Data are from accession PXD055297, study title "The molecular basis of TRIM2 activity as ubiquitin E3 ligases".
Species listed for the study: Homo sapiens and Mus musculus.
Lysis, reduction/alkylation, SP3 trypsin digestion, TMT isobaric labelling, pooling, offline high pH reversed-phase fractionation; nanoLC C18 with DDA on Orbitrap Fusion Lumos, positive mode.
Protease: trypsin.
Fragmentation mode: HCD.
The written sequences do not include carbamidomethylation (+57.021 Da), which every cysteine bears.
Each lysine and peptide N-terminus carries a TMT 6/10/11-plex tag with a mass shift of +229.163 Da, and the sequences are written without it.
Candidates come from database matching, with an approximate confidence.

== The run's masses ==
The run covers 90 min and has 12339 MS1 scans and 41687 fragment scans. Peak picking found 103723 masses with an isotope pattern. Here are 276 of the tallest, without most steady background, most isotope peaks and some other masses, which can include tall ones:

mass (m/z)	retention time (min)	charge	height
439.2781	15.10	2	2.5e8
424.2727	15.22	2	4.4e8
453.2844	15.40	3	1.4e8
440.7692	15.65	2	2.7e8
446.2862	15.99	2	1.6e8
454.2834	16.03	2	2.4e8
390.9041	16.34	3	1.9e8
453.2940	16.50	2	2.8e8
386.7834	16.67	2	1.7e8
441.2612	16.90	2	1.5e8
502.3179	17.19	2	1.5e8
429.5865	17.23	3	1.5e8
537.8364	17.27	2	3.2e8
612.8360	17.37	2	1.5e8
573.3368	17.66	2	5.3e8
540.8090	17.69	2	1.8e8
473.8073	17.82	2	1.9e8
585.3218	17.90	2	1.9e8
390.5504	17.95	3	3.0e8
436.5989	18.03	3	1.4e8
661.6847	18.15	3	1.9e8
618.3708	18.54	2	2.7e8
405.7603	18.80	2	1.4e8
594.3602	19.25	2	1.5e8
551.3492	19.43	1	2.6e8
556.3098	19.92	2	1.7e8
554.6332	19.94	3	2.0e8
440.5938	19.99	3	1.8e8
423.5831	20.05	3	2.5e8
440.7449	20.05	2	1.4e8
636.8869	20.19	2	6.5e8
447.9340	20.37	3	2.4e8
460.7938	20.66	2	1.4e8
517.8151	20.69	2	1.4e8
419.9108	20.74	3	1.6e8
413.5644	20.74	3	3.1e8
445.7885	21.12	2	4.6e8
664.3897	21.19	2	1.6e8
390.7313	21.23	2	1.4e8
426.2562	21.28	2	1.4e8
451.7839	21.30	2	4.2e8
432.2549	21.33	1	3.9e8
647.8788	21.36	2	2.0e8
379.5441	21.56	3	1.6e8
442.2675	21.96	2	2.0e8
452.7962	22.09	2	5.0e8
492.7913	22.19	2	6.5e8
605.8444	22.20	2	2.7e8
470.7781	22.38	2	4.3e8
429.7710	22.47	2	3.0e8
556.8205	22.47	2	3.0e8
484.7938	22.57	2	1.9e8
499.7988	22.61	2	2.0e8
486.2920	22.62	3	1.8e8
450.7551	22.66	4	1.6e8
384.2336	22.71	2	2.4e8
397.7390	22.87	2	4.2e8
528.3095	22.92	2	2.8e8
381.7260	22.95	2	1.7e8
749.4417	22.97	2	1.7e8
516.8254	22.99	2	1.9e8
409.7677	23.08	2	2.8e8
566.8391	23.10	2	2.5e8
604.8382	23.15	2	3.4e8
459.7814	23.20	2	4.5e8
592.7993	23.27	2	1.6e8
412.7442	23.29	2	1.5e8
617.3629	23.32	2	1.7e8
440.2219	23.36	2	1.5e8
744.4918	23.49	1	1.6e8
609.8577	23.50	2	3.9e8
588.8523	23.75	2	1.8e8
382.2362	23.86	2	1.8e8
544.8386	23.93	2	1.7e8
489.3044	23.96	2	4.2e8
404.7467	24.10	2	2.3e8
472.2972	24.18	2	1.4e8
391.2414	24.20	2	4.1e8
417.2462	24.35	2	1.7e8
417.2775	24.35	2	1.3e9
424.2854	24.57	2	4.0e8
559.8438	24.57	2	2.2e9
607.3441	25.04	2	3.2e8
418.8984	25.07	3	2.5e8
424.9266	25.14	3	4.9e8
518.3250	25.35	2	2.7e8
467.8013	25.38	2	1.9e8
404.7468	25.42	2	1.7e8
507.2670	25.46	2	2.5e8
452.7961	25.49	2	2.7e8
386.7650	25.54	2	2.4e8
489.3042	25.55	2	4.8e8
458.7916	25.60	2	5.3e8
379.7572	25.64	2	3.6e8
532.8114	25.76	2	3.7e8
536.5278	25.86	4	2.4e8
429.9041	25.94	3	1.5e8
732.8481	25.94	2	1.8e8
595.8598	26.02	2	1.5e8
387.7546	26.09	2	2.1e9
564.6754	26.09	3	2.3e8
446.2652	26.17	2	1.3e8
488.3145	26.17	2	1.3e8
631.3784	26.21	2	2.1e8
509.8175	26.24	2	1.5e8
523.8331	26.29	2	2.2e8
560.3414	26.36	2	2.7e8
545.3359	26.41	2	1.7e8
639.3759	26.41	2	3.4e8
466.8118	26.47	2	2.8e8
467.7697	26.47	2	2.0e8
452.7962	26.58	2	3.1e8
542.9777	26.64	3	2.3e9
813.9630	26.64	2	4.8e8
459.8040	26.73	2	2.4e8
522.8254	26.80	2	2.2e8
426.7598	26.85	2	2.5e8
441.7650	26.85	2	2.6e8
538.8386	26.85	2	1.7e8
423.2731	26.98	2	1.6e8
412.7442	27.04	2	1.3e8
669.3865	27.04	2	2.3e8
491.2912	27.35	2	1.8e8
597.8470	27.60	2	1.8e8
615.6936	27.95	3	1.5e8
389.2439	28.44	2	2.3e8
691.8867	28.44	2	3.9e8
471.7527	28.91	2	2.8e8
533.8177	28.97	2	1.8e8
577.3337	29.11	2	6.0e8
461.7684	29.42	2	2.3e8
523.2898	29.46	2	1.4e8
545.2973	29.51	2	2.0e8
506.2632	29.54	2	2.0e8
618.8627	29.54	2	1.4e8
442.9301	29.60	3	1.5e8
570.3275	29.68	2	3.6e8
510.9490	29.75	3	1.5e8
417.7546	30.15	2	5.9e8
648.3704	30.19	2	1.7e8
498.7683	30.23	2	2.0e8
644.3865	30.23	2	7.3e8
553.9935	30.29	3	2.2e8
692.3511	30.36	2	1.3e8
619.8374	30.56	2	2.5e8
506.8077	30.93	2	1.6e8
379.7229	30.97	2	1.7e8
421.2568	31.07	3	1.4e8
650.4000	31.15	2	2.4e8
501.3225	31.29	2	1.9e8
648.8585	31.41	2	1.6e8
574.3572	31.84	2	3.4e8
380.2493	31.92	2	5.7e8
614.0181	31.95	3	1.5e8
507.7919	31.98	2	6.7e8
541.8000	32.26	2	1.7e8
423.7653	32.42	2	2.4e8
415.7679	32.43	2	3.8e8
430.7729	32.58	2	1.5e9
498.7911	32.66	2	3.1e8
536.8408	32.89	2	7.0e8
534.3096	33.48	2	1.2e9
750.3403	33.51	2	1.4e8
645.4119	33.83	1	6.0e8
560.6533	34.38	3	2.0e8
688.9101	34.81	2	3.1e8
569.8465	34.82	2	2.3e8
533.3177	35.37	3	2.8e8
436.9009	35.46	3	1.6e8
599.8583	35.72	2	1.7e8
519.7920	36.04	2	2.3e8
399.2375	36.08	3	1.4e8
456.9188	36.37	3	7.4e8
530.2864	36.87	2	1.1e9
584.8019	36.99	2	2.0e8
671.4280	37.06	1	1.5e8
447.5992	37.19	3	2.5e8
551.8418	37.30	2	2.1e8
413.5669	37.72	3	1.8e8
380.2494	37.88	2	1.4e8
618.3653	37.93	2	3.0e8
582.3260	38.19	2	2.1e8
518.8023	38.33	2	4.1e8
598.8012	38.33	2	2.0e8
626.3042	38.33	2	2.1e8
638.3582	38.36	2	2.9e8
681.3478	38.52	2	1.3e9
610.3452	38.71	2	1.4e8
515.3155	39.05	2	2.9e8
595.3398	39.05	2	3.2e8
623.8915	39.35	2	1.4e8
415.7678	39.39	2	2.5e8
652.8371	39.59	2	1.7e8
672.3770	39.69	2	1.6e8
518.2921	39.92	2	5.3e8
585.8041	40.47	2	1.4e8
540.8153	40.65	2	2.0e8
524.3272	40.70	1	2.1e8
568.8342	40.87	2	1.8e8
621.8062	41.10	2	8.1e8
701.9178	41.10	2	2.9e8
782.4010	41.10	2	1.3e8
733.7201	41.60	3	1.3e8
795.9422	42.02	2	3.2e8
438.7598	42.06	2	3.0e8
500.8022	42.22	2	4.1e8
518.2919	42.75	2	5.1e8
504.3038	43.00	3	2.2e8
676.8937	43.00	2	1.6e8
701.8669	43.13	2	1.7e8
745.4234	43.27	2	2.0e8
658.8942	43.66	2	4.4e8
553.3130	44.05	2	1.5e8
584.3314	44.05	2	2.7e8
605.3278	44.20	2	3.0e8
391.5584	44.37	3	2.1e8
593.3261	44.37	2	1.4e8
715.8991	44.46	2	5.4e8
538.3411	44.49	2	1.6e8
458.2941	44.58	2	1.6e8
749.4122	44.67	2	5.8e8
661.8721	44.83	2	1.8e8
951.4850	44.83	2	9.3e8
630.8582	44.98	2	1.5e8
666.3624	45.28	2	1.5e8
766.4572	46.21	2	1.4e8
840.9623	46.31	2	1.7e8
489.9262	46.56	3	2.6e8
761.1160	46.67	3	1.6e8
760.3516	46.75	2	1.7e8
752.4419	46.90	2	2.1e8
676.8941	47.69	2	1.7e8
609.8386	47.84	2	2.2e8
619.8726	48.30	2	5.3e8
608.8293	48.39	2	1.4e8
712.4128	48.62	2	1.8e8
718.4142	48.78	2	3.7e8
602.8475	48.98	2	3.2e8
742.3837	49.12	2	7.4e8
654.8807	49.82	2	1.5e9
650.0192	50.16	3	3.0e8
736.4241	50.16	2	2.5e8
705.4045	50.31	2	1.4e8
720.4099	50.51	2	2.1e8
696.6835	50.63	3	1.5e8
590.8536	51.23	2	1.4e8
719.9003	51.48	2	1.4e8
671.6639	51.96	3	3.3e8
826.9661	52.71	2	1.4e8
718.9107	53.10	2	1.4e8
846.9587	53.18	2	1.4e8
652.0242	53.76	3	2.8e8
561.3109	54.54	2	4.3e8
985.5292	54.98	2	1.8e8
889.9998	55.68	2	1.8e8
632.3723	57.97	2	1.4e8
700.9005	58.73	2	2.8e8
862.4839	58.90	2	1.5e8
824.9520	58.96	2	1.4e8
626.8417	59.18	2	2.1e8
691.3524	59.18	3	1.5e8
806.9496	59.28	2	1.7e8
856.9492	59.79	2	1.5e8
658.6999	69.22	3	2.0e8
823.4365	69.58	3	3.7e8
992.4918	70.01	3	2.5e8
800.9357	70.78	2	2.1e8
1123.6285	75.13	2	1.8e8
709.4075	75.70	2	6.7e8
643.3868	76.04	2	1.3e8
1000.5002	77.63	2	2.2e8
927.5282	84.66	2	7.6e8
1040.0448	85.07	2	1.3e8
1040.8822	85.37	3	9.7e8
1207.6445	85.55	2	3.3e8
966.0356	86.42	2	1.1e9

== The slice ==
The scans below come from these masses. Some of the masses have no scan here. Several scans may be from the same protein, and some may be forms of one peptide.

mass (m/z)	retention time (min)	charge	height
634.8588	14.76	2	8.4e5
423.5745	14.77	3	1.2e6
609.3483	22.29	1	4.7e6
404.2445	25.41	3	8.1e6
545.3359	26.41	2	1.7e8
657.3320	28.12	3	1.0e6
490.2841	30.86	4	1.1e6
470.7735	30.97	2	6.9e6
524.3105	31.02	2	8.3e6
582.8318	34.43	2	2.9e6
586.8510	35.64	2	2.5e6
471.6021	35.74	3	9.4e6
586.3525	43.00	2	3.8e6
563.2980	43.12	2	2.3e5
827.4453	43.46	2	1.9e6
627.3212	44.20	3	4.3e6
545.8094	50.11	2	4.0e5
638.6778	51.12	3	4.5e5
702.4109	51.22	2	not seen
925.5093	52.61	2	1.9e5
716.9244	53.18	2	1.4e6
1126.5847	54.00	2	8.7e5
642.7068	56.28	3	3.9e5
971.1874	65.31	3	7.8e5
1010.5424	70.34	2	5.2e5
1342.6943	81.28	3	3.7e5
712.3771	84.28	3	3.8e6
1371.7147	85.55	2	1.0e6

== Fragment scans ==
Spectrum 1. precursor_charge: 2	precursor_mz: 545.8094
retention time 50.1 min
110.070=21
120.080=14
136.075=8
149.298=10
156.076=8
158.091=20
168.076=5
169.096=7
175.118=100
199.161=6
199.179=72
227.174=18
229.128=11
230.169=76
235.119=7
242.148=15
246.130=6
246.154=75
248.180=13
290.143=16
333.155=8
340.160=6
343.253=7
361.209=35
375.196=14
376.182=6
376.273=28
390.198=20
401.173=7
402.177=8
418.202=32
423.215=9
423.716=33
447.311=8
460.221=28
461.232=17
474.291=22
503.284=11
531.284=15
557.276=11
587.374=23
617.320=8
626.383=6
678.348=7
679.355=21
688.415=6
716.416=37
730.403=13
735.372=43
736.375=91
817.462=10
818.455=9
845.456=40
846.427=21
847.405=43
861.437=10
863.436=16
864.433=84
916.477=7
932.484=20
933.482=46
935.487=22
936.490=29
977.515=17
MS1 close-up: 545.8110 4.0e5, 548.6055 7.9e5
Peptide: MLLEEAR
Probability: 99%
From: Cell cycle progression protein 1 (Ccpg1, Q640L3)
Annotation:
175.118 → y1
246.154 → y2
375.196 → y3
617.320 → y5
730.403 → y6
361.209 → b1
474.291 → b2
587.374 → b3
716.416 → b4
845.456 → b5
158.091 → y1-NH3
229.128 → y2-NH3
817.462 → a5
230.169 → intact tag

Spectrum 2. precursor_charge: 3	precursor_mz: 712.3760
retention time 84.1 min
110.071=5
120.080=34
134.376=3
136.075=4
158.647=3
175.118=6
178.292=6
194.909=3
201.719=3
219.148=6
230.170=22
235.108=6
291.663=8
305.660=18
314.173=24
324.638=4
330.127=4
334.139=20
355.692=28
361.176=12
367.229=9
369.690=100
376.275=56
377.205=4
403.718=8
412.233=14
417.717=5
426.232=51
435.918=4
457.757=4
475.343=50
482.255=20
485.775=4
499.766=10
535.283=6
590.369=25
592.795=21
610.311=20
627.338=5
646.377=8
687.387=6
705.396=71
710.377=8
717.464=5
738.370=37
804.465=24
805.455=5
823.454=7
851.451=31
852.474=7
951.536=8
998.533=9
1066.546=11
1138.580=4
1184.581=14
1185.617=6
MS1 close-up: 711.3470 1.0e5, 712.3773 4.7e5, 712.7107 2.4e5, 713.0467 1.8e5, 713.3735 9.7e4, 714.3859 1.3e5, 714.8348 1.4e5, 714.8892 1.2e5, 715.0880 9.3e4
Peptide: HDQQLFADFVDDVK
Probability: 99%
From: Cell cycle progression protein 1 (Ccpg1, Q640L3)
Annotation:
376.275 → y1
475.343 → y2
590.369 → y3
705.396 → y4
804.465 → y5
951.536 → y6
367.229 → b1
482.255 → b2
610.311 → b3
305.660 → b3²⁺
738.370 → b4
369.690 → b4²⁺
851.451 → b5
426.232 → b5²⁺
998.533 → b6
499.766 → b6²⁺
535.283 → b7²⁺
1184.581 → b8
592.795 → b8²⁺
687.387 → y4-H2O
361.176 → b4-NH3²⁺
417.717 → b5-NH3²⁺
710.377 → a4
330.127 → int. VDD
334.139 → int. FAD
110.071 → imm. H
120.080 → imm. F
230.170 → intact tag

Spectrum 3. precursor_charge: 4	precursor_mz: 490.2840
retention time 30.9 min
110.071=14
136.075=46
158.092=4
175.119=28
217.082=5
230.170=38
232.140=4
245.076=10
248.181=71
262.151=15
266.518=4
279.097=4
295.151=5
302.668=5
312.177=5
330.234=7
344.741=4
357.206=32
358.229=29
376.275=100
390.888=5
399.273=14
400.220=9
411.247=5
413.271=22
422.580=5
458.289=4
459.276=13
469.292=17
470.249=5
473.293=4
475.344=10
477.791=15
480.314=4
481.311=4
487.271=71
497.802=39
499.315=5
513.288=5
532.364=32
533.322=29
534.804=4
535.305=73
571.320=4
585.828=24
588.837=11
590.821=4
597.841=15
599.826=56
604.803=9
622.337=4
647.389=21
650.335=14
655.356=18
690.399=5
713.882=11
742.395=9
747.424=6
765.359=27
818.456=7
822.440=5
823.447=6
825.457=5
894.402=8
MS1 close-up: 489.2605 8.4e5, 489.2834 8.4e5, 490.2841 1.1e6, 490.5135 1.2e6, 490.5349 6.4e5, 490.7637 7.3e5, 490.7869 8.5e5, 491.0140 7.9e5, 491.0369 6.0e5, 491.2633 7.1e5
Peptide: KTHEDELDGVK
Probability: 99%
From: Cell cycle progression protein 1 (Ccpg1, Q640L3)
Annotation:
376.275 → y1
475.344 → y2
532.364 → y3
647.389 → y4
344.741 → b2²⁺
413.271 → b3²⁺
477.791 → b4²⁺
535.305 → b5²⁺
357.206 → b5³⁺
599.826 → b6²⁺
400.220 → b6³⁺
713.882 → b8²⁺
742.395 → b9²⁺
590.821 → b6-H2O²⁺
110.071 → imm. H
230.170 → intact tag

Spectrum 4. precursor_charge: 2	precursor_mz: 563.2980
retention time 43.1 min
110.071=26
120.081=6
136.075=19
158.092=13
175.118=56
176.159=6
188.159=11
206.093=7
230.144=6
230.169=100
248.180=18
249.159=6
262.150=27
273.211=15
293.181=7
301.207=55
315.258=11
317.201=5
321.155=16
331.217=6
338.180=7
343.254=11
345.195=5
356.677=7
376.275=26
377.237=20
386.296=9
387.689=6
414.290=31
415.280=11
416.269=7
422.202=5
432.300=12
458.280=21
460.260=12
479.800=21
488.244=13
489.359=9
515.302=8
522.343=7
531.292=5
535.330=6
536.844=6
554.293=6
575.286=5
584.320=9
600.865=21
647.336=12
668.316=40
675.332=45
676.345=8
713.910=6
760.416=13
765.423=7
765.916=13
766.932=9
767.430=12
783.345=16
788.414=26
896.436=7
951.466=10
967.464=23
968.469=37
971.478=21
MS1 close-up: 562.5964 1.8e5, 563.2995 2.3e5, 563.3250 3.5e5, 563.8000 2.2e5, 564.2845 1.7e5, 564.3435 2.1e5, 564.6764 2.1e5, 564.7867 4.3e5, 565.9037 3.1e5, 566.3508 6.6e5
Peptide: LDGCIYR
Probability: 85%
From: Cell cycle progression protein 1 (Ccpg1, Q640L3)
Annotation:
175.118 → y1
338.180 → y2
668.316 → y5
783.345 → y6
343.254 → b1
458.280 → b2
515.302 → b3
675.332 → b4
788.414 → b5
158.092 → y1-NH3
321.155 → y2-NH3
315.258 → a1
647.336 → a4
760.416 → a5
554.293 → p-H2O²⁺
136.075 → imm. Y
230.169 → intact tag

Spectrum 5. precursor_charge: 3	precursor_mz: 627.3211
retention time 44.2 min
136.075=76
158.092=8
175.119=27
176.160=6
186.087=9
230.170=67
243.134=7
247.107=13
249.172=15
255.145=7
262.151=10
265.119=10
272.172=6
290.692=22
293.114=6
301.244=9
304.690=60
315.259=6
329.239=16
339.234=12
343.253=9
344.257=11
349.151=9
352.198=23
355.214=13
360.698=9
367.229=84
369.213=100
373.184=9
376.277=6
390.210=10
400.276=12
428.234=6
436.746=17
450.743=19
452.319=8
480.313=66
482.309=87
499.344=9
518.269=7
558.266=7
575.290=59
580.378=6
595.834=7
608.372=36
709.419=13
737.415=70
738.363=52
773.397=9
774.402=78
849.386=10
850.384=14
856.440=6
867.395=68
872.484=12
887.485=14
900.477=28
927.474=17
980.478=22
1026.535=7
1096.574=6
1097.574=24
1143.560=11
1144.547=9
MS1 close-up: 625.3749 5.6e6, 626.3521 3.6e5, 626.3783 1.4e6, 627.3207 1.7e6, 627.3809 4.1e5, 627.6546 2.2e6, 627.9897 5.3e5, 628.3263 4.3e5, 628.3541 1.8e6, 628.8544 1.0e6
Peptide: HLQEYIEYGQQSR
Probability: 99%
From: CCR4-NOT transcription complex subunit 1 (Cnot1, Q6ZQ08)
Annotation:
175.119 → y1
262.151 → y2
390.210 → y3
518.269 → y4
575.290 → y5
867.395 → y7
980.478 → y8
367.229 → b1
480.313 → b2
608.372 → b3
304.690 → b3²⁺
737.415 → b4
369.213 → b4²⁺
900.477 → b5
450.743 → b5²⁺
158.092 → y1-NH3
373.184 → y3-NH3
558.266 → y5-NH3
849.386 → y7-H2O
360.698 → b4-NH3²⁺
339.234 → a1
452.319 → a2
580.378 → a3
709.419 → a4
872.484 → a5
186.087 → int. GQ
243.134 → int. IE
265.119 → int. EY-CO
293.114 → int. EY
349.151 → int. YGQ
136.075 → imm. Y
230.170 → intact tag

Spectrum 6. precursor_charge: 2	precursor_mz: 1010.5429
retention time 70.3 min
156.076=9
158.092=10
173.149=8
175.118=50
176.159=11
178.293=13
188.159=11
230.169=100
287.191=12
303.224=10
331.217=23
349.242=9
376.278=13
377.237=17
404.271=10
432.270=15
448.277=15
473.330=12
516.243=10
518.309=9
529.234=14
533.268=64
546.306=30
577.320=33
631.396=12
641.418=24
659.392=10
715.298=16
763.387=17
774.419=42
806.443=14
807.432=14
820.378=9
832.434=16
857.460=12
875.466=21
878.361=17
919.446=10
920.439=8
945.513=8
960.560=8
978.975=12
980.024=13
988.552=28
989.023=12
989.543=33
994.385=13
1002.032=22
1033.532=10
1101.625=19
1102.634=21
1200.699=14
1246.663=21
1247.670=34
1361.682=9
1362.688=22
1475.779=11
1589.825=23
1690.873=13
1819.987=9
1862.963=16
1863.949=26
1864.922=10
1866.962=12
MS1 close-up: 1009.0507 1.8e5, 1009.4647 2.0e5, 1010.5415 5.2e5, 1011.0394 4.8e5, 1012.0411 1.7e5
Peptide: TTNIDTLLVATDQTER
Probability: 99%
From: CCR4-NOT transcription complex subunit 1 (Cnot1, Q6ZQ08)
Annotation:
175.118 → y1
533.268 → y4
820.378 → y7
919.446 → y8
1246.663 → y11
1361.682 → y12
331.217 → b1
432.270 → b2
546.306 → b3
659.392 → b4
774.419 → b5
875.466 → b6
988.552 → b7
1101.625 → b8
1200.699 → b9
158.092 → y1-NH3
516.243 → y4-NH3
857.460 → b6-H2O
303.224 → a1
404.271 → a2
518.309 → a3
631.396 → a4
960.560 → a7
1002.032 → p-NH3²⁺
230.169 → intact tag
1102.634 → b8+i

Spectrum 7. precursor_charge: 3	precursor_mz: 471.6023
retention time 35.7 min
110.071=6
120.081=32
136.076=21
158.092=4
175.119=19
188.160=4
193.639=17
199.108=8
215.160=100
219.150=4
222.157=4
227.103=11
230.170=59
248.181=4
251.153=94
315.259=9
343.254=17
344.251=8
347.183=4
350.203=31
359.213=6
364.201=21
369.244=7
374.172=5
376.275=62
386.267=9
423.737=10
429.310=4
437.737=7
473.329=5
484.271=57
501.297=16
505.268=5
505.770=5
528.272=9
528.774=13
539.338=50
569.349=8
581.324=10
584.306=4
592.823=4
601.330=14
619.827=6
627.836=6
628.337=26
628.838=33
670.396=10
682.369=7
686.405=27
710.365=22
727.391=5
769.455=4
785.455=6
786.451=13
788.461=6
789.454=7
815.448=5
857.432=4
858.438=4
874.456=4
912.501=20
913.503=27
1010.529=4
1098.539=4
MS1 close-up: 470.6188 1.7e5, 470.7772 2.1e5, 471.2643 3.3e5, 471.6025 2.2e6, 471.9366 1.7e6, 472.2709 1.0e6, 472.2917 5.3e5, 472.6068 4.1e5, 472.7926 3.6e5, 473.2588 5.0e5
Peptide: RDPEFYK
Probability: 99%
From: Nucleolar complex protein 2 homolog (Noc2l, Q9WV70)
Annotation:
376.275 → y1
539.338 → y2
686.405 → y3
815.448 → y4
912.501 → y5
386.267 → b1
193.639 → b1²⁺
501.297 → b2
251.153 → b2²⁺
727.391 → b4
364.201 → b4²⁺
874.456 → b5
437.737 → b5²⁺
505.268 → y6-H2O²⁺
484.271 → b2-NH3
581.324 → b3-NH3
710.365 → b4-NH3
857.432 → b5-NH3
199.108 → int. PE-CO
227.103 → int. PE
374.172 → int. PEF
120.081 → imm. F
136.076 → imm. Y
230.170 → intact tag
505.770 → y6-H2O²⁺+i

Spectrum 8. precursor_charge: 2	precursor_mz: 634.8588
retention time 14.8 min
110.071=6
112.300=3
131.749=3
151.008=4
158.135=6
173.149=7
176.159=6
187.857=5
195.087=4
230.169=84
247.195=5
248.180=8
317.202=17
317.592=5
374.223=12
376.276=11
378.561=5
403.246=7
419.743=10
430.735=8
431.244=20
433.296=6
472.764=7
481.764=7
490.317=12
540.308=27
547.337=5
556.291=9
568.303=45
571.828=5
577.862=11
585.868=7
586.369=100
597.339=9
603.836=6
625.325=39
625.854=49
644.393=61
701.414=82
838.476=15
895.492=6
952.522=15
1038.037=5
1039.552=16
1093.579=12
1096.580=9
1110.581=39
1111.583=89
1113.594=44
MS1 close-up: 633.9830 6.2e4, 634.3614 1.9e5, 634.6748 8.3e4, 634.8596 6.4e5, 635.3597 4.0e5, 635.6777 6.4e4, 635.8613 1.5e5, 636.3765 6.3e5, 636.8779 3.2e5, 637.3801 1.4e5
Peptide: SGGHGPGGGK
Probability: 99%
From: 26S proteasome regulatory subunit 4 (Psmc1, P62192)
Annotation:
376.276 → y1
433.296 → y2
490.317 → y3
547.337 → y4
644.393 → y5
701.414 → y6
838.476 → y7
419.743 → y7²⁺
895.492 → y8
952.522 → y9
317.202 → b1
374.223 → b2
431.244 → b3
568.303 → b4
625.325 → b5
403.246 → a3
540.308 → a4
625.854 → p-H2O²⁺
195.087 → int. GH
110.071 → imm. H
230.169 → intact tag

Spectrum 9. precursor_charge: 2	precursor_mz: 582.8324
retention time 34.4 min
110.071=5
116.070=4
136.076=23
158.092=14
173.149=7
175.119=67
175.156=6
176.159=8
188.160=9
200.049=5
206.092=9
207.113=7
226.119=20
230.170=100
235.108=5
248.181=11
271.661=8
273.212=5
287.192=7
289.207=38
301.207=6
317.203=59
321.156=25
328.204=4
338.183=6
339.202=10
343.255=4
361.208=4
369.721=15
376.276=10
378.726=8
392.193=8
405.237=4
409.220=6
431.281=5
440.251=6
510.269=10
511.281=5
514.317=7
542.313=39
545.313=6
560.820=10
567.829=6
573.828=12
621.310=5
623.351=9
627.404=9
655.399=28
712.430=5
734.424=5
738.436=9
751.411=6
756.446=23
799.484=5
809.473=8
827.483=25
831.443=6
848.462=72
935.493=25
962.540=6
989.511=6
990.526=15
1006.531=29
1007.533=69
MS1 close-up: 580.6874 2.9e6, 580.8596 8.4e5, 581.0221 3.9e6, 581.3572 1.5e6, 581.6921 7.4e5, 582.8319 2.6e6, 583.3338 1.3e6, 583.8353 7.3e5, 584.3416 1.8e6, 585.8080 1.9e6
Peptide: SPQLTAYR
Probability: 99%
From: Protein TANC2 (Tanc2, A2A690)
Annotation:
175.119 → y1
338.183 → y2
409.220 → y3
510.269 → y4
623.351 → y5
751.411 → y6
848.462 → y7
317.203 → b1
542.313 → b3
655.399 → b4
756.446 → b5
827.483 → b6
158.092 → y1-NH3
321.156 → y2-NH3
392.193 → y3-NH3
831.443 → y7-NH3
738.436 → b5-H2O
809.473 → b6-H2O
289.207 → a1
514.317 → a3
627.404 → a4
799.484 → a6
573.828 → p-H2O²⁺
207.113 → int. AY-CO
226.119 → int. PQ
235.108 → int. AY
339.202 → int. PQL
440.251 → int. PQLT
136.076 → imm. Y
230.170 → intact tag

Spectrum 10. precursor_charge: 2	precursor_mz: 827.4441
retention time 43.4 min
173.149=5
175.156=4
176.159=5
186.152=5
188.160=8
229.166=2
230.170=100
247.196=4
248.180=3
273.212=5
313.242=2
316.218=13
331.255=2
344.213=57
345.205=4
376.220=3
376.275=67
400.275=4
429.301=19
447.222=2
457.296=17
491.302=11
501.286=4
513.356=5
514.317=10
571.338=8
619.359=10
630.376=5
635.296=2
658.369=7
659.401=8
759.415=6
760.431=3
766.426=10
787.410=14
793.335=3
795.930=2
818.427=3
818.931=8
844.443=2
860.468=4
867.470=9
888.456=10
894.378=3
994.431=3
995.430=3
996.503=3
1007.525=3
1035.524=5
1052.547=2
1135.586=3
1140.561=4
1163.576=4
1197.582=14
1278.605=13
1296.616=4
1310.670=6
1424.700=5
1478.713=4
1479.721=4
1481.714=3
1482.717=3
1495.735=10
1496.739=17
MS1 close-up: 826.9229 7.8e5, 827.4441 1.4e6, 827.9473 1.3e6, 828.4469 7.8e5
Peptide: NIGGSETFQDK
Probability: 99%
From: Apoptosis-resistant E3 ubiquitin protein ligase 1 (Arel1, Q8CHG5)
Annotation:
376.275 → y1
491.302 → y2
619.359 → y3
766.426 → y4
867.470 → y5
996.503 → y6
1140.561 → y8
1197.582 → y9
1310.670 → y10
344.213 → b1
457.296 → b2
514.317 → b3
571.338 → b4
658.369 → b5
787.410 → b6
888.456 → b7
1035.524 → b8
1163.576 → b9
1278.605 → b10
316.218 → a1
429.301 → a2
630.376 → a5
759.415 → a6
860.468 → a7
1007.525 → a8
1135.586 → a9
818.427 → p-H2O²⁺
818.931 → p-NH3²⁺
230.170 → intact tag

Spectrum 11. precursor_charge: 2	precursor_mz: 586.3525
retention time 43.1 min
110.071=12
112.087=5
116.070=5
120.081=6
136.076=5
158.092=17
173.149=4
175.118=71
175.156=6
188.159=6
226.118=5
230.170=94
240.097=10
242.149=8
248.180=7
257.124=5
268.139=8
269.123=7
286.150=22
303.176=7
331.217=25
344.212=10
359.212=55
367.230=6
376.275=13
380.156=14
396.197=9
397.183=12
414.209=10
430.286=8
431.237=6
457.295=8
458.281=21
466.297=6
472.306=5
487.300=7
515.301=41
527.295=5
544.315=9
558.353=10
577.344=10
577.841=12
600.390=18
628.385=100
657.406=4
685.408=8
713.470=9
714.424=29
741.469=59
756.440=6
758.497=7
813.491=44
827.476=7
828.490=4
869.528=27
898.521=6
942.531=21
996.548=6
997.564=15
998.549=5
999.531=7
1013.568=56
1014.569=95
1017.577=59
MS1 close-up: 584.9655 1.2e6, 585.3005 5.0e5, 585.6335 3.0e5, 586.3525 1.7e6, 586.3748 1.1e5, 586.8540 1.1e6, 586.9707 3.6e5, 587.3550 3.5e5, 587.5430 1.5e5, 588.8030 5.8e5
Peptide: EVGLLQQR
Probability: 99%
From: Cell cycle progression protein 1 (Ccpg1, Q640L3)
Annotation:
175.118 → y1
303.176 → y2
431.237 → y3
544.315 → y4
657.406 → y5
714.424 → y6
813.491 → y7
359.212 → b1
458.281 → b2
515.301 → b3
628.385 → b4
741.469 → b5
869.528 → b6
158.092 → y1-NH3
286.150 → y2-NH3
414.209 → y3-NH3
527.295 → y4-NH3
331.217 → a1
430.286 → a2
600.390 → a4
713.470 → a5
577.344 → p-H2O²⁺
577.841 → p-NH3²⁺
242.149 → int. LQ
257.124 → int. QQ
112.087 → imm. R-NH3
230.170 → intact tag

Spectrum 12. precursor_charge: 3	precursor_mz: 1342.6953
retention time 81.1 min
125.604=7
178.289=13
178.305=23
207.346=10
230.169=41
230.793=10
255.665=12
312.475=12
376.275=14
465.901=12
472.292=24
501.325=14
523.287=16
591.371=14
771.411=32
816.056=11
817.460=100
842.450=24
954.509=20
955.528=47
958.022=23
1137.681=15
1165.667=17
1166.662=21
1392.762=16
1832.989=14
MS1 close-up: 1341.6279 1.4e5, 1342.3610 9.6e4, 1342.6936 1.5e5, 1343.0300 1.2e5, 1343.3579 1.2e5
Peptide: LEPSDALPLPSNSETNSEPPTLNPVELHPEQSK picked at isotope +1
Probability: 85%
From: Isoform 2 of Bromodomain-containing protein 1 (Brd1, G5E8P1-2)
Annotation:
376.275 → y1
591.371 → y3
817.460 → y5
954.509 → y6
1392.762 → y10
958.022 → y15²⁺
472.292 → b2
771.411 → b5
842.450 → b6
955.528 → b7
1165.667 → b9
523.287 → int. PPTLN
230.169 → intact tag
1166.662 → b9+i

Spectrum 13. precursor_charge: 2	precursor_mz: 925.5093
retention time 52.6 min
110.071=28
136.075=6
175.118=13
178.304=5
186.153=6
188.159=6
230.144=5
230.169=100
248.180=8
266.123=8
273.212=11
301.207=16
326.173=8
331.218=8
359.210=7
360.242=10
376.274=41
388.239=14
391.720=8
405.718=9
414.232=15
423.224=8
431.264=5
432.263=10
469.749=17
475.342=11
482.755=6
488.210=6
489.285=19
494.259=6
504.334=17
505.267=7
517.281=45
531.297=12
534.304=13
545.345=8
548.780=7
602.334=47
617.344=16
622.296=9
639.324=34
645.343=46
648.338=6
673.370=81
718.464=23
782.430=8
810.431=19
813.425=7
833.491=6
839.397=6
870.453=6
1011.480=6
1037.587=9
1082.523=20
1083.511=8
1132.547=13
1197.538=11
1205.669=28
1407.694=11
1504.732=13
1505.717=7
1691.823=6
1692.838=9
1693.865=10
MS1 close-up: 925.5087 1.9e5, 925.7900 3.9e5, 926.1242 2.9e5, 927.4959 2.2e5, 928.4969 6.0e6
Peptide: ASEQPAGFDTLQK
Probability: 99%
From: Phosphatidylinositol-3,5-bisphosphate 3-phosphatase MTMR3 (Mtmr3, Q8K296)
Annotation:
376.274 → y1
504.334 → y2
718.464 → y4
833.491 → y5
1037.587 → y7
1205.669 → y9
301.207 → b1
388.239 → b2
517.281 → b3
645.343 → b4
813.425 → b6
870.453 → b7
1132.547 → b9
273.212 → a1
360.242 → a2
489.285 → a3
617.344 → a4
488.210 → int. PAGFD
230.169 → intact tag
Likely also present: ETAAAHQASSSPPIDAATAEPYGFR [z=3] - y1 175.118, b3 531.297, b4 602.334, y5 639.324, b5 673.370, b6 810.431, y10 1082.523, y13 1407.694, y14 1504.732, b15 1692.838

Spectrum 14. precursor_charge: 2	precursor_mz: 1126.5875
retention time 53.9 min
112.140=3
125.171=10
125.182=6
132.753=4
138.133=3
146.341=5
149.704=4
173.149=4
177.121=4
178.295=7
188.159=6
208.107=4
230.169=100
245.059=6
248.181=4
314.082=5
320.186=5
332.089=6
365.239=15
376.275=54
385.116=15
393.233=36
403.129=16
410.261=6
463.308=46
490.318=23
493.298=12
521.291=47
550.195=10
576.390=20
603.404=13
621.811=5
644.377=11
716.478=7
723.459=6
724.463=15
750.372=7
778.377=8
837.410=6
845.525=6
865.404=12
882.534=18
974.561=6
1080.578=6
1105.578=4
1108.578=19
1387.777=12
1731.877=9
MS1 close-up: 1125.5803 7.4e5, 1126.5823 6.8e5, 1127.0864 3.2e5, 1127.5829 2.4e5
Peptide: YQPCSPSTQEELINK
Probability: 99%
From: Elongation factor G, mitochondrial (Gfm1, Q8K0D5)
Annotation:
376.275 → y1
490.318 → y2
603.404 → y3
716.478 → y4
845.525 → y5
974.561 → y6
1387.777 → y10
1731.877 → y13
393.233 → b1
521.291 → b2
778.377 → b4
865.404 → b5
365.239 → a1
493.298 → a2
837.410 → a5
230.169 → intact tag

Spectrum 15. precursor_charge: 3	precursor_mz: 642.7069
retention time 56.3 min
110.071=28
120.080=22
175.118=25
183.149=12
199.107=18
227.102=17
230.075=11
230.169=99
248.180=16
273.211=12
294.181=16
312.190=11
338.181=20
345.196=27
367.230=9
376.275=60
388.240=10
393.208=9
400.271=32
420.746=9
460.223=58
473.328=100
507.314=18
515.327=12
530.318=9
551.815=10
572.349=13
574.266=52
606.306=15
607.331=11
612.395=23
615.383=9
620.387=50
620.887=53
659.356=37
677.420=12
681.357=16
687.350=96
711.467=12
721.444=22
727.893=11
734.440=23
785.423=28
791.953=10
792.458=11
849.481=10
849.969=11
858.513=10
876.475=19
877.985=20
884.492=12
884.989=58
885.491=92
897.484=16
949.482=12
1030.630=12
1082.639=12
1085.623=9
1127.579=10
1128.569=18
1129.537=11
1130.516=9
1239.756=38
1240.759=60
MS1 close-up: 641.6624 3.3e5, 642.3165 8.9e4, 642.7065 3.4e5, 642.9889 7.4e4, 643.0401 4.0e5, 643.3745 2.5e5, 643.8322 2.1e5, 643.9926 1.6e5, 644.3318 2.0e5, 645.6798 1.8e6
Peptide: DDNLPLTEAVRPK
Probability: 99%
From: Synapse-associated protein 1 (Syap1, Q9D5V6)
Annotation:
376.275 → y1
473.328 → y2
400.271 → y5²⁺
1239.756 → y9
620.387 → y9²⁺
345.196 → b1
460.223 → b2
574.266 → b3
687.350 → b4
897.484 → b6
1127.579 → b8
711.467 → y4-NH3
659.356 → a4
294.181 → int. PLT-H2O
312.190 → int. PLT
230.169 → intact tag
620.887 → y9²⁺+i

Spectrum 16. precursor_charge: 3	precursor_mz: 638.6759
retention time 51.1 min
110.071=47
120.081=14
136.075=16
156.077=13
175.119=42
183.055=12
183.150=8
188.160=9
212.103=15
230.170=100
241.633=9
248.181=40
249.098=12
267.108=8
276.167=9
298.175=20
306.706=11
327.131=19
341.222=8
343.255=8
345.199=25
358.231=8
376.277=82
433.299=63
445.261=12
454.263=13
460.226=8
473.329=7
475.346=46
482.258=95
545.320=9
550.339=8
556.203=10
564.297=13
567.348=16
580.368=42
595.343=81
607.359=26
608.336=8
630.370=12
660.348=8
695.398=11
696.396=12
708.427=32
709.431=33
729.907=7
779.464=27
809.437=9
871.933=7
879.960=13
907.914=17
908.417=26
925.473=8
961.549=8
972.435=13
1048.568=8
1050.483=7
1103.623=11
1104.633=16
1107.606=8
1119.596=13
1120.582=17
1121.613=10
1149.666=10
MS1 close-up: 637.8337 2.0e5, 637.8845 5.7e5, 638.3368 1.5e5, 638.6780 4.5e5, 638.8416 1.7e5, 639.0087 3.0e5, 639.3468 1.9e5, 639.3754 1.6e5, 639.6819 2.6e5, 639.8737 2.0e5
Peptide: DHLIAPNDNDFGK
Probability: 99%
From: C3H1-type domain-containing protein (Zc3h7a, Q3UBH9)
Annotation:
376.277 → y1
433.299 → y2
580.368 → y3
695.398 → y4
809.437 → y5
660.348 → y10²⁺
345.199 → b1
482.258 → b2
241.633 → b2²⁺
595.343 → b3
298.175 → b3²⁺
708.427 → b4
779.464 → b5
454.263 → a2
567.348 → a3
212.103 → int. PN
327.131 → int. PND
556.203 → int. PNDND
110.071 → imm. H
120.081 → imm. F
230.170 → intact tag

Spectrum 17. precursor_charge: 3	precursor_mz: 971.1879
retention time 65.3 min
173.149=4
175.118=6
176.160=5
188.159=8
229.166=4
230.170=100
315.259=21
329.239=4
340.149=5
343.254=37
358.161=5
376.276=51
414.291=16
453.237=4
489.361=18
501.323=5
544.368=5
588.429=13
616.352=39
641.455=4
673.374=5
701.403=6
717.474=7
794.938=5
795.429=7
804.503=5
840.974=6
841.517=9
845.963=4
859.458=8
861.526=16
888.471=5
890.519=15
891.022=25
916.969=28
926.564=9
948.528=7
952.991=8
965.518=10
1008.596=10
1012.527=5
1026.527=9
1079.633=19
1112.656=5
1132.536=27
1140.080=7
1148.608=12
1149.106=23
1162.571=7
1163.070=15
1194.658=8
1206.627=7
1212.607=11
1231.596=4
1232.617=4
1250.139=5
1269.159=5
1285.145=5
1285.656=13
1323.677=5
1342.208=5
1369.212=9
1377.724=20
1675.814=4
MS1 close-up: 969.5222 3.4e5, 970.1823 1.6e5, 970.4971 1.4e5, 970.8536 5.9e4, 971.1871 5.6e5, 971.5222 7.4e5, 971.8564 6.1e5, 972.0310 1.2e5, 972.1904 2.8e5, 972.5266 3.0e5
Peptide: IASDGSQEDVKEDAFGSEVIK
Probability: 99%
From: Zinc finger protein 711 (Znf711, A2ANX9)
Annotation:
376.276 → y1
489.361 → y2
588.429 → y3
717.474 → y4
804.503 → y5
861.526 → y6
1008.596 → y7
1079.633 → y8
1194.658 → y9
840.974 → y11²⁺
890.519 → y12²⁺
1148.608 → y17²⁺
1285.145 → y20²⁺
343.254 → b1
414.291 → b2
501.323 → b3
616.352 → b4
673.374 → b5
888.471 → b7
1132.536 → b9
1231.596 → b10
794.938 → b11²⁺
859.458 → b12²⁺
916.969 → b13²⁺
1162.571 → b18²⁺
315.259 → a1
965.518 → p-NH3³⁺
701.403 → int. EDVK
230.170 → intact tag
891.022 → y12²⁺+i
1149.106 → y17²⁺+i
1163.070 → b18²⁺+i
1285.656 → y20²⁺+i

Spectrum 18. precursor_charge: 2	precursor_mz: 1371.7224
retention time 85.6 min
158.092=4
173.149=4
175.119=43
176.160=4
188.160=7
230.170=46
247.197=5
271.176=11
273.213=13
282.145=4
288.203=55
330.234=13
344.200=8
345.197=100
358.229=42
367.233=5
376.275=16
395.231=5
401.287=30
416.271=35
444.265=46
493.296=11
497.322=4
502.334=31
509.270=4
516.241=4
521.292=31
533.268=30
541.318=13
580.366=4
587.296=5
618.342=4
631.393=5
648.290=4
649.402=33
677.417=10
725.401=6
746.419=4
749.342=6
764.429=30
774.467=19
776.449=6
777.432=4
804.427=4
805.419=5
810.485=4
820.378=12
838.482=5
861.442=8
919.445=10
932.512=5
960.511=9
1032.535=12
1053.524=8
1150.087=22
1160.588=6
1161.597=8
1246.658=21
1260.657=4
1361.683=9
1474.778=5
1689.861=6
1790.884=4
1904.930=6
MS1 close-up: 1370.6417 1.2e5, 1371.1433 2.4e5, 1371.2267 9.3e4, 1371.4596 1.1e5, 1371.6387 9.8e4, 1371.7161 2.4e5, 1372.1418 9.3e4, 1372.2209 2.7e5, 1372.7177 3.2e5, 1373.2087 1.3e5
Relative to scan 6, this peptide measures about 722.36 Da heavier. Shared peaks include scan 6's y1, y4, y7, y8, y11 and y12.
Peptide: DVPPSINTTNIDTLLVATDQTER
Probability: 99%
From: CCR4-NOT transcription complex subunit 1 (Cnot1, Q6ZQ08)
Annotation:
175.119 → y1
533.268 → y4
648.290 → y5
749.342 → y6
820.378 → y7
919.445 → y8
1032.535 → y9
1246.658 → y11
1361.683 → y12
1474.778 → y13
1689.861 → y15
1790.884 → y16
1904.930 → y17
1150.087 → y21²⁺
345.197 → b1
444.265 → b2
541.318 → b3
725.401 → b5
838.482 → b6
158.092 → y1-NH3
516.241 → y4-NH3
416.271 → a2
810.485 → a6
282.145 → int. PPS
395.231 → int. PPSI
509.270 → int. PPSIN
230.170 → intact tag

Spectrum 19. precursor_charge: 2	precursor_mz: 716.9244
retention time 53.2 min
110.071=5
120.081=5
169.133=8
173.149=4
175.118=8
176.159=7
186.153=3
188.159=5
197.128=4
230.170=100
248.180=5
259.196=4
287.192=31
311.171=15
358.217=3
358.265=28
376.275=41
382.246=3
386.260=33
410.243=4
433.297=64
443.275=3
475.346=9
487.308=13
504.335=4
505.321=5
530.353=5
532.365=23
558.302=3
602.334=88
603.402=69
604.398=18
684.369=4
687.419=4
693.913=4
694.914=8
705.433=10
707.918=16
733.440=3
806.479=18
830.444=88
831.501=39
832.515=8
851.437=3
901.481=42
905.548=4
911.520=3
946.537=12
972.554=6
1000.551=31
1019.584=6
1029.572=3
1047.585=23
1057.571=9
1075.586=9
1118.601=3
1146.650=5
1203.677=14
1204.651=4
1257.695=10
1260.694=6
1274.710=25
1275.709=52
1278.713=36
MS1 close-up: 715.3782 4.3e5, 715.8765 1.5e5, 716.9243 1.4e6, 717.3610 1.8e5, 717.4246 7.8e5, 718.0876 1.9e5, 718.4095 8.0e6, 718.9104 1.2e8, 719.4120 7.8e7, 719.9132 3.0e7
Peptide: GVTDLDAVGK
Probability: 99%
From: Carboxyl-terminal PDZ ligand of neuronal nitric oxide synthase protein (Nos1ap, Q9D3A8)
Annotation:
376.275 → y1
433.297 → y2
532.365 → y3
603.402 → y4
946.537 → y7
1047.585 → y8
1146.650 → y9
287.192 → b1
386.260 → b2
487.308 → b3
602.334 → b4
830.444 → b6
901.481 → b7
1000.551 → b8
1057.571 → b9
1029.572 → y8-H2O
259.196 → a1
358.265 → a2
972.554 → a8
707.918 → p-H2O²⁺
230.170 → intact tag

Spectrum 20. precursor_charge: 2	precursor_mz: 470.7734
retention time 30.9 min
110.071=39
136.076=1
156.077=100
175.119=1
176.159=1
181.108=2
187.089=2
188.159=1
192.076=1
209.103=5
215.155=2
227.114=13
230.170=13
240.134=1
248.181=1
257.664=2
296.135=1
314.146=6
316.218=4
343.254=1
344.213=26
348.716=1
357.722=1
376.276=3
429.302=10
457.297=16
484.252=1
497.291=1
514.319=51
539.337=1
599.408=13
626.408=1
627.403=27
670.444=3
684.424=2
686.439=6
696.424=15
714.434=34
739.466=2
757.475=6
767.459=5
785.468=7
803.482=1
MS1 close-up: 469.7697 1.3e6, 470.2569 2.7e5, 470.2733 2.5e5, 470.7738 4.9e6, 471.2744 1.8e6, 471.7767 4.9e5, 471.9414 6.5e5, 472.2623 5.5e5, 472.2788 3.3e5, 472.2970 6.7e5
Peptide: NIGISAH
Probability: 99%
From: Elongation factor G, mitochondrial (Gfm1, Q8K0D5)
Annotation:
156.077 → y1
227.114 → y2
314.146 → y3
484.252 → y5
344.213 → b1
457.297 → b2
514.319 → b3
627.403 → b4
714.434 → b5
785.468 → b6
209.103 → y2-H2O
296.135 → y3-H2O
497.291 → b3-NH3
696.424 → b5-H2O
767.459 → b6-H2O
316.218 → a1
429.302 → a2
599.408 → a4
686.439 → a5
757.475 → a6
110.071 → imm. H
230.170 → intact tag

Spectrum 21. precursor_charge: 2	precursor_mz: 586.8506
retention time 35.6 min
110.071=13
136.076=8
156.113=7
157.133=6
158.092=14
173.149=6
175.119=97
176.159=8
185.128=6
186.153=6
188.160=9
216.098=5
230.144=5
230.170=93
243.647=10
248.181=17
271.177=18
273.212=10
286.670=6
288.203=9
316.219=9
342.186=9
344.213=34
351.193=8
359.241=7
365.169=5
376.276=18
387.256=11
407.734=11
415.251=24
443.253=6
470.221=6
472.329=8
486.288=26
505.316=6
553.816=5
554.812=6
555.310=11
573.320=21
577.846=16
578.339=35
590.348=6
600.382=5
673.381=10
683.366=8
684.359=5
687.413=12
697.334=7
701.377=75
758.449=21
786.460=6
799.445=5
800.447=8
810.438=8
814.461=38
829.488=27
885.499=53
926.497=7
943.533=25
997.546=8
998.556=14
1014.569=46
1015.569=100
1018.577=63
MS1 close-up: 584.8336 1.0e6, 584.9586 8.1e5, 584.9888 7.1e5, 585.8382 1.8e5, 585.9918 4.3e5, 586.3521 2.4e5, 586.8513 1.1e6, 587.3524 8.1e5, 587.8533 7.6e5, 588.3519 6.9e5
Peptide: NAASQLAIR
Probability: 99%
From: Large ribosomal subunit protein mL45 (Mrpl45, Q9D0Q7)
Annotation:
175.119 → y1
288.203 → y2
359.241 → y3
472.329 → y4
600.382 → y5
687.413 → y6
758.449 → y7
829.488 → y8
344.213 → b1
415.251 → b2
486.288 → b3
573.320 → b4
701.377 → b5
814.461 → b6
885.499 → b7
158.092 → y1-NH3
271.177 → y2-NH3
555.310 → b4-H2O
683.366 → b5-H2O
316.219 → a1
387.256 → a2
673.381 → a5
577.846 → p-H2O²⁺
578.339 → p-NH3²⁺
157.133 → int. LA-CO
185.128 → int. LA
216.098 → int. SQ
230.170 → intact tag

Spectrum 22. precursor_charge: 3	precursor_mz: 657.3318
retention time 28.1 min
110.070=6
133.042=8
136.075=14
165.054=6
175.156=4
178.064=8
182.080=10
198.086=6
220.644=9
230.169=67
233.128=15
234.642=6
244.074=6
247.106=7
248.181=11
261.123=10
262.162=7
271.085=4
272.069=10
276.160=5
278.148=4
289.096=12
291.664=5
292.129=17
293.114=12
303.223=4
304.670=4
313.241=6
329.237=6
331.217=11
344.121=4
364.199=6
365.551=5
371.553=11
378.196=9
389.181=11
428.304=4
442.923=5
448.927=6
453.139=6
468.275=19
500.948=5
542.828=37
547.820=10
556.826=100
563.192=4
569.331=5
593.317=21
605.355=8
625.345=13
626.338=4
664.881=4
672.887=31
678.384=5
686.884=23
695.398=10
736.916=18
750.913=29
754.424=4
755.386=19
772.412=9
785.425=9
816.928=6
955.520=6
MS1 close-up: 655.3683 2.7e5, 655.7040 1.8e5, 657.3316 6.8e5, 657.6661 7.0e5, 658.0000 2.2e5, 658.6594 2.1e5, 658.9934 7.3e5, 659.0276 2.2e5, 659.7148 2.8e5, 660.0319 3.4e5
Peptide: THTGEKPYQCQY
Probability: 99%
From: Zinc finger protein 711 (Znf711, A2ANX9)
Annotation:
182.080 → y1
331.217 → b1
468.275 → b2
234.642 → b2²⁺
626.338 → b4
755.386 → b5
378.196 → b5²⁺
556.826 → b6²⁺
605.355 → b7²⁺
686.884 → b8²⁺
750.913 → b9²⁺
292.129 → y2-H2O
293.114 → y2-NH3
453.139 → y3-NH3
276.160 → b3-H2O²⁺
304.670 → b4-H2O²⁺
547.820 → b6-H2O²⁺
303.223 → a1
233.128 → int. PY-CO
261.123 → int. PY
289.096 → int. QC
389.181 → int. PYQ
110.070 → imm. H
133.042 → imm. C(cam)
136.075 → imm. Y
230.169 → intact tag

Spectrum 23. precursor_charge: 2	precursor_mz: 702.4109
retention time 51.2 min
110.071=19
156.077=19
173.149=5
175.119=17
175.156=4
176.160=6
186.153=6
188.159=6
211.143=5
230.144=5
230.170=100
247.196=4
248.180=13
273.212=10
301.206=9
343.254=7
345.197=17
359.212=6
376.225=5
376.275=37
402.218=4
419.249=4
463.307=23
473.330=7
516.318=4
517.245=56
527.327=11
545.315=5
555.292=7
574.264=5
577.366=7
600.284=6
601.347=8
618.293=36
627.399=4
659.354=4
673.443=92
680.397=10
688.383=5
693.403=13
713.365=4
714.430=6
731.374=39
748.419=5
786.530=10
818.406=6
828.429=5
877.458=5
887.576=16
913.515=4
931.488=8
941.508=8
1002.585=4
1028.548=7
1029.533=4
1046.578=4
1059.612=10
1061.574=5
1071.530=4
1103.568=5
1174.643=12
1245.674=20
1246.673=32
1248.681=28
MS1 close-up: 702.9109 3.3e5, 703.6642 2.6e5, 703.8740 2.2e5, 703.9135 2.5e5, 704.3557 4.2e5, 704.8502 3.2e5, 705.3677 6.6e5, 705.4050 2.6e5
Peptide: N(deam)GDTLPLSK
Probability: 99%
From: U3 small nucleolar RNA-associated protein 4 homolog (Utp4, Q8R2N2)
Annotation:
376.275 → y1
463.307 → y2
673.443 → y4
786.530 → y5
887.576 → y6
345.197 → b1
402.218 → b2
517.245 → b3
618.293 → b4
731.374 → b5
828.429 → b6
941.508 → b7
1028.548 → b8
600.284 → b4-H2O
713.365 → b5-H2O
913.515 → a7
693.403 → p-H2O²⁺
211.143 → int. LP
230.170 → intact tag

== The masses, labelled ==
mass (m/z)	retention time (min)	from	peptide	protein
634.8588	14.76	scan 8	SGGHGPGGGK	Psmc1
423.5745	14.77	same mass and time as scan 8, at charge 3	SGGHGPGGGK	Psmc1
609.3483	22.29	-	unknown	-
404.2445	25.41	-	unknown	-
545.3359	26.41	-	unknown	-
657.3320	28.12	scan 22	THTGEKPYQCQY	Znf711
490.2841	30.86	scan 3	KTHEDELDGVK	Ccpg1
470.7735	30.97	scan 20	NIGISAH	Gfm1
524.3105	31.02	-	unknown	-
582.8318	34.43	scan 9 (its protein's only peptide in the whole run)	SPQLTAYR	Tanc2 (rests on one peptide)
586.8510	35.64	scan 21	NAASQLAIR	Mrpl45
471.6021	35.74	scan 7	RDPEFYK	Noc2l
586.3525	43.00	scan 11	EVGLLQQR	Ccpg1
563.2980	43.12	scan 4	LDGCIYR	Ccpg1
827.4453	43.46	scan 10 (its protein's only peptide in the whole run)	NIGGSETFQDK	Arel1 (rests on one peptide)
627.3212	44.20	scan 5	HLQEYIEYGQQSR	Cnot1
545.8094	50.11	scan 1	MLLEEAR	Ccpg1
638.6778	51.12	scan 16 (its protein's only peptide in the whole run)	DHLIAPNDNDFGK	Zc3h7a (rests on one peptide)
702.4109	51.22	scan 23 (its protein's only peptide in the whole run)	N(deam)GDTLPLSK	Utp4 (rests on one peptide)
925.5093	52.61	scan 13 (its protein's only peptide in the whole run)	ASEQPAGFDTLQK	Mtmr3 (rests on one peptide)
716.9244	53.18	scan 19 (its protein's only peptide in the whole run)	GVTDLDAVGK	Nos1ap (rests on one peptide)
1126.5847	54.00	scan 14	YQPCSPSTQEELINK	Gfm1
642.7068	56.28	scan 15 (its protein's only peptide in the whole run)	DDNLPLTEAVRPK	Syap1 (rests on one peptide)
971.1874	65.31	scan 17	IASDGSQEDVKEDAFGSEVIK	Znf711
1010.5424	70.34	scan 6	TTNIDTLLVATDQTER	Cnot1
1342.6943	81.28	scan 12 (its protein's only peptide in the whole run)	LEPSDALPLPSNSETNSEPPTLNPVELHPEQSK picked at isotope +1	Brd1 (rests on one peptide)
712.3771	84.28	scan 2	HDQQLFADFVDDVK	Ccpg1
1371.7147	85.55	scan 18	DVPPSINTTNIDTLLVATDQTER	Cnot1

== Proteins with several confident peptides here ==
- Scans 1, 2, 3, 4 and 11: 5 peptides of Cell cycle progression protein 1 (Ccpg1, Q640L3). These scans cover residues 248-258, 373-379, 422-429, 690-703 and 722-728 of its 753 residues.
- Scans 5, 6 and 18: 3 peptides of CCR4-NOT transcription complex subunit 1 (Cnot1, Q6ZQ08). These scans cover residues 986-998 and 1064-1086 of its 2375 residues.
- Scans 14 and 20: 2 peptides of Elongation factor G, mitochondrial (Gfm1, Q8K0D5). These scans cover residues 49-55 and 720-734 of its 751 residues.
- Scans 17 and 22: 2 peptides of Zinc finger protein 711 (Znf711, A2ANX9). These scans cover residues 225-245 and 526-537 of its 761 residues.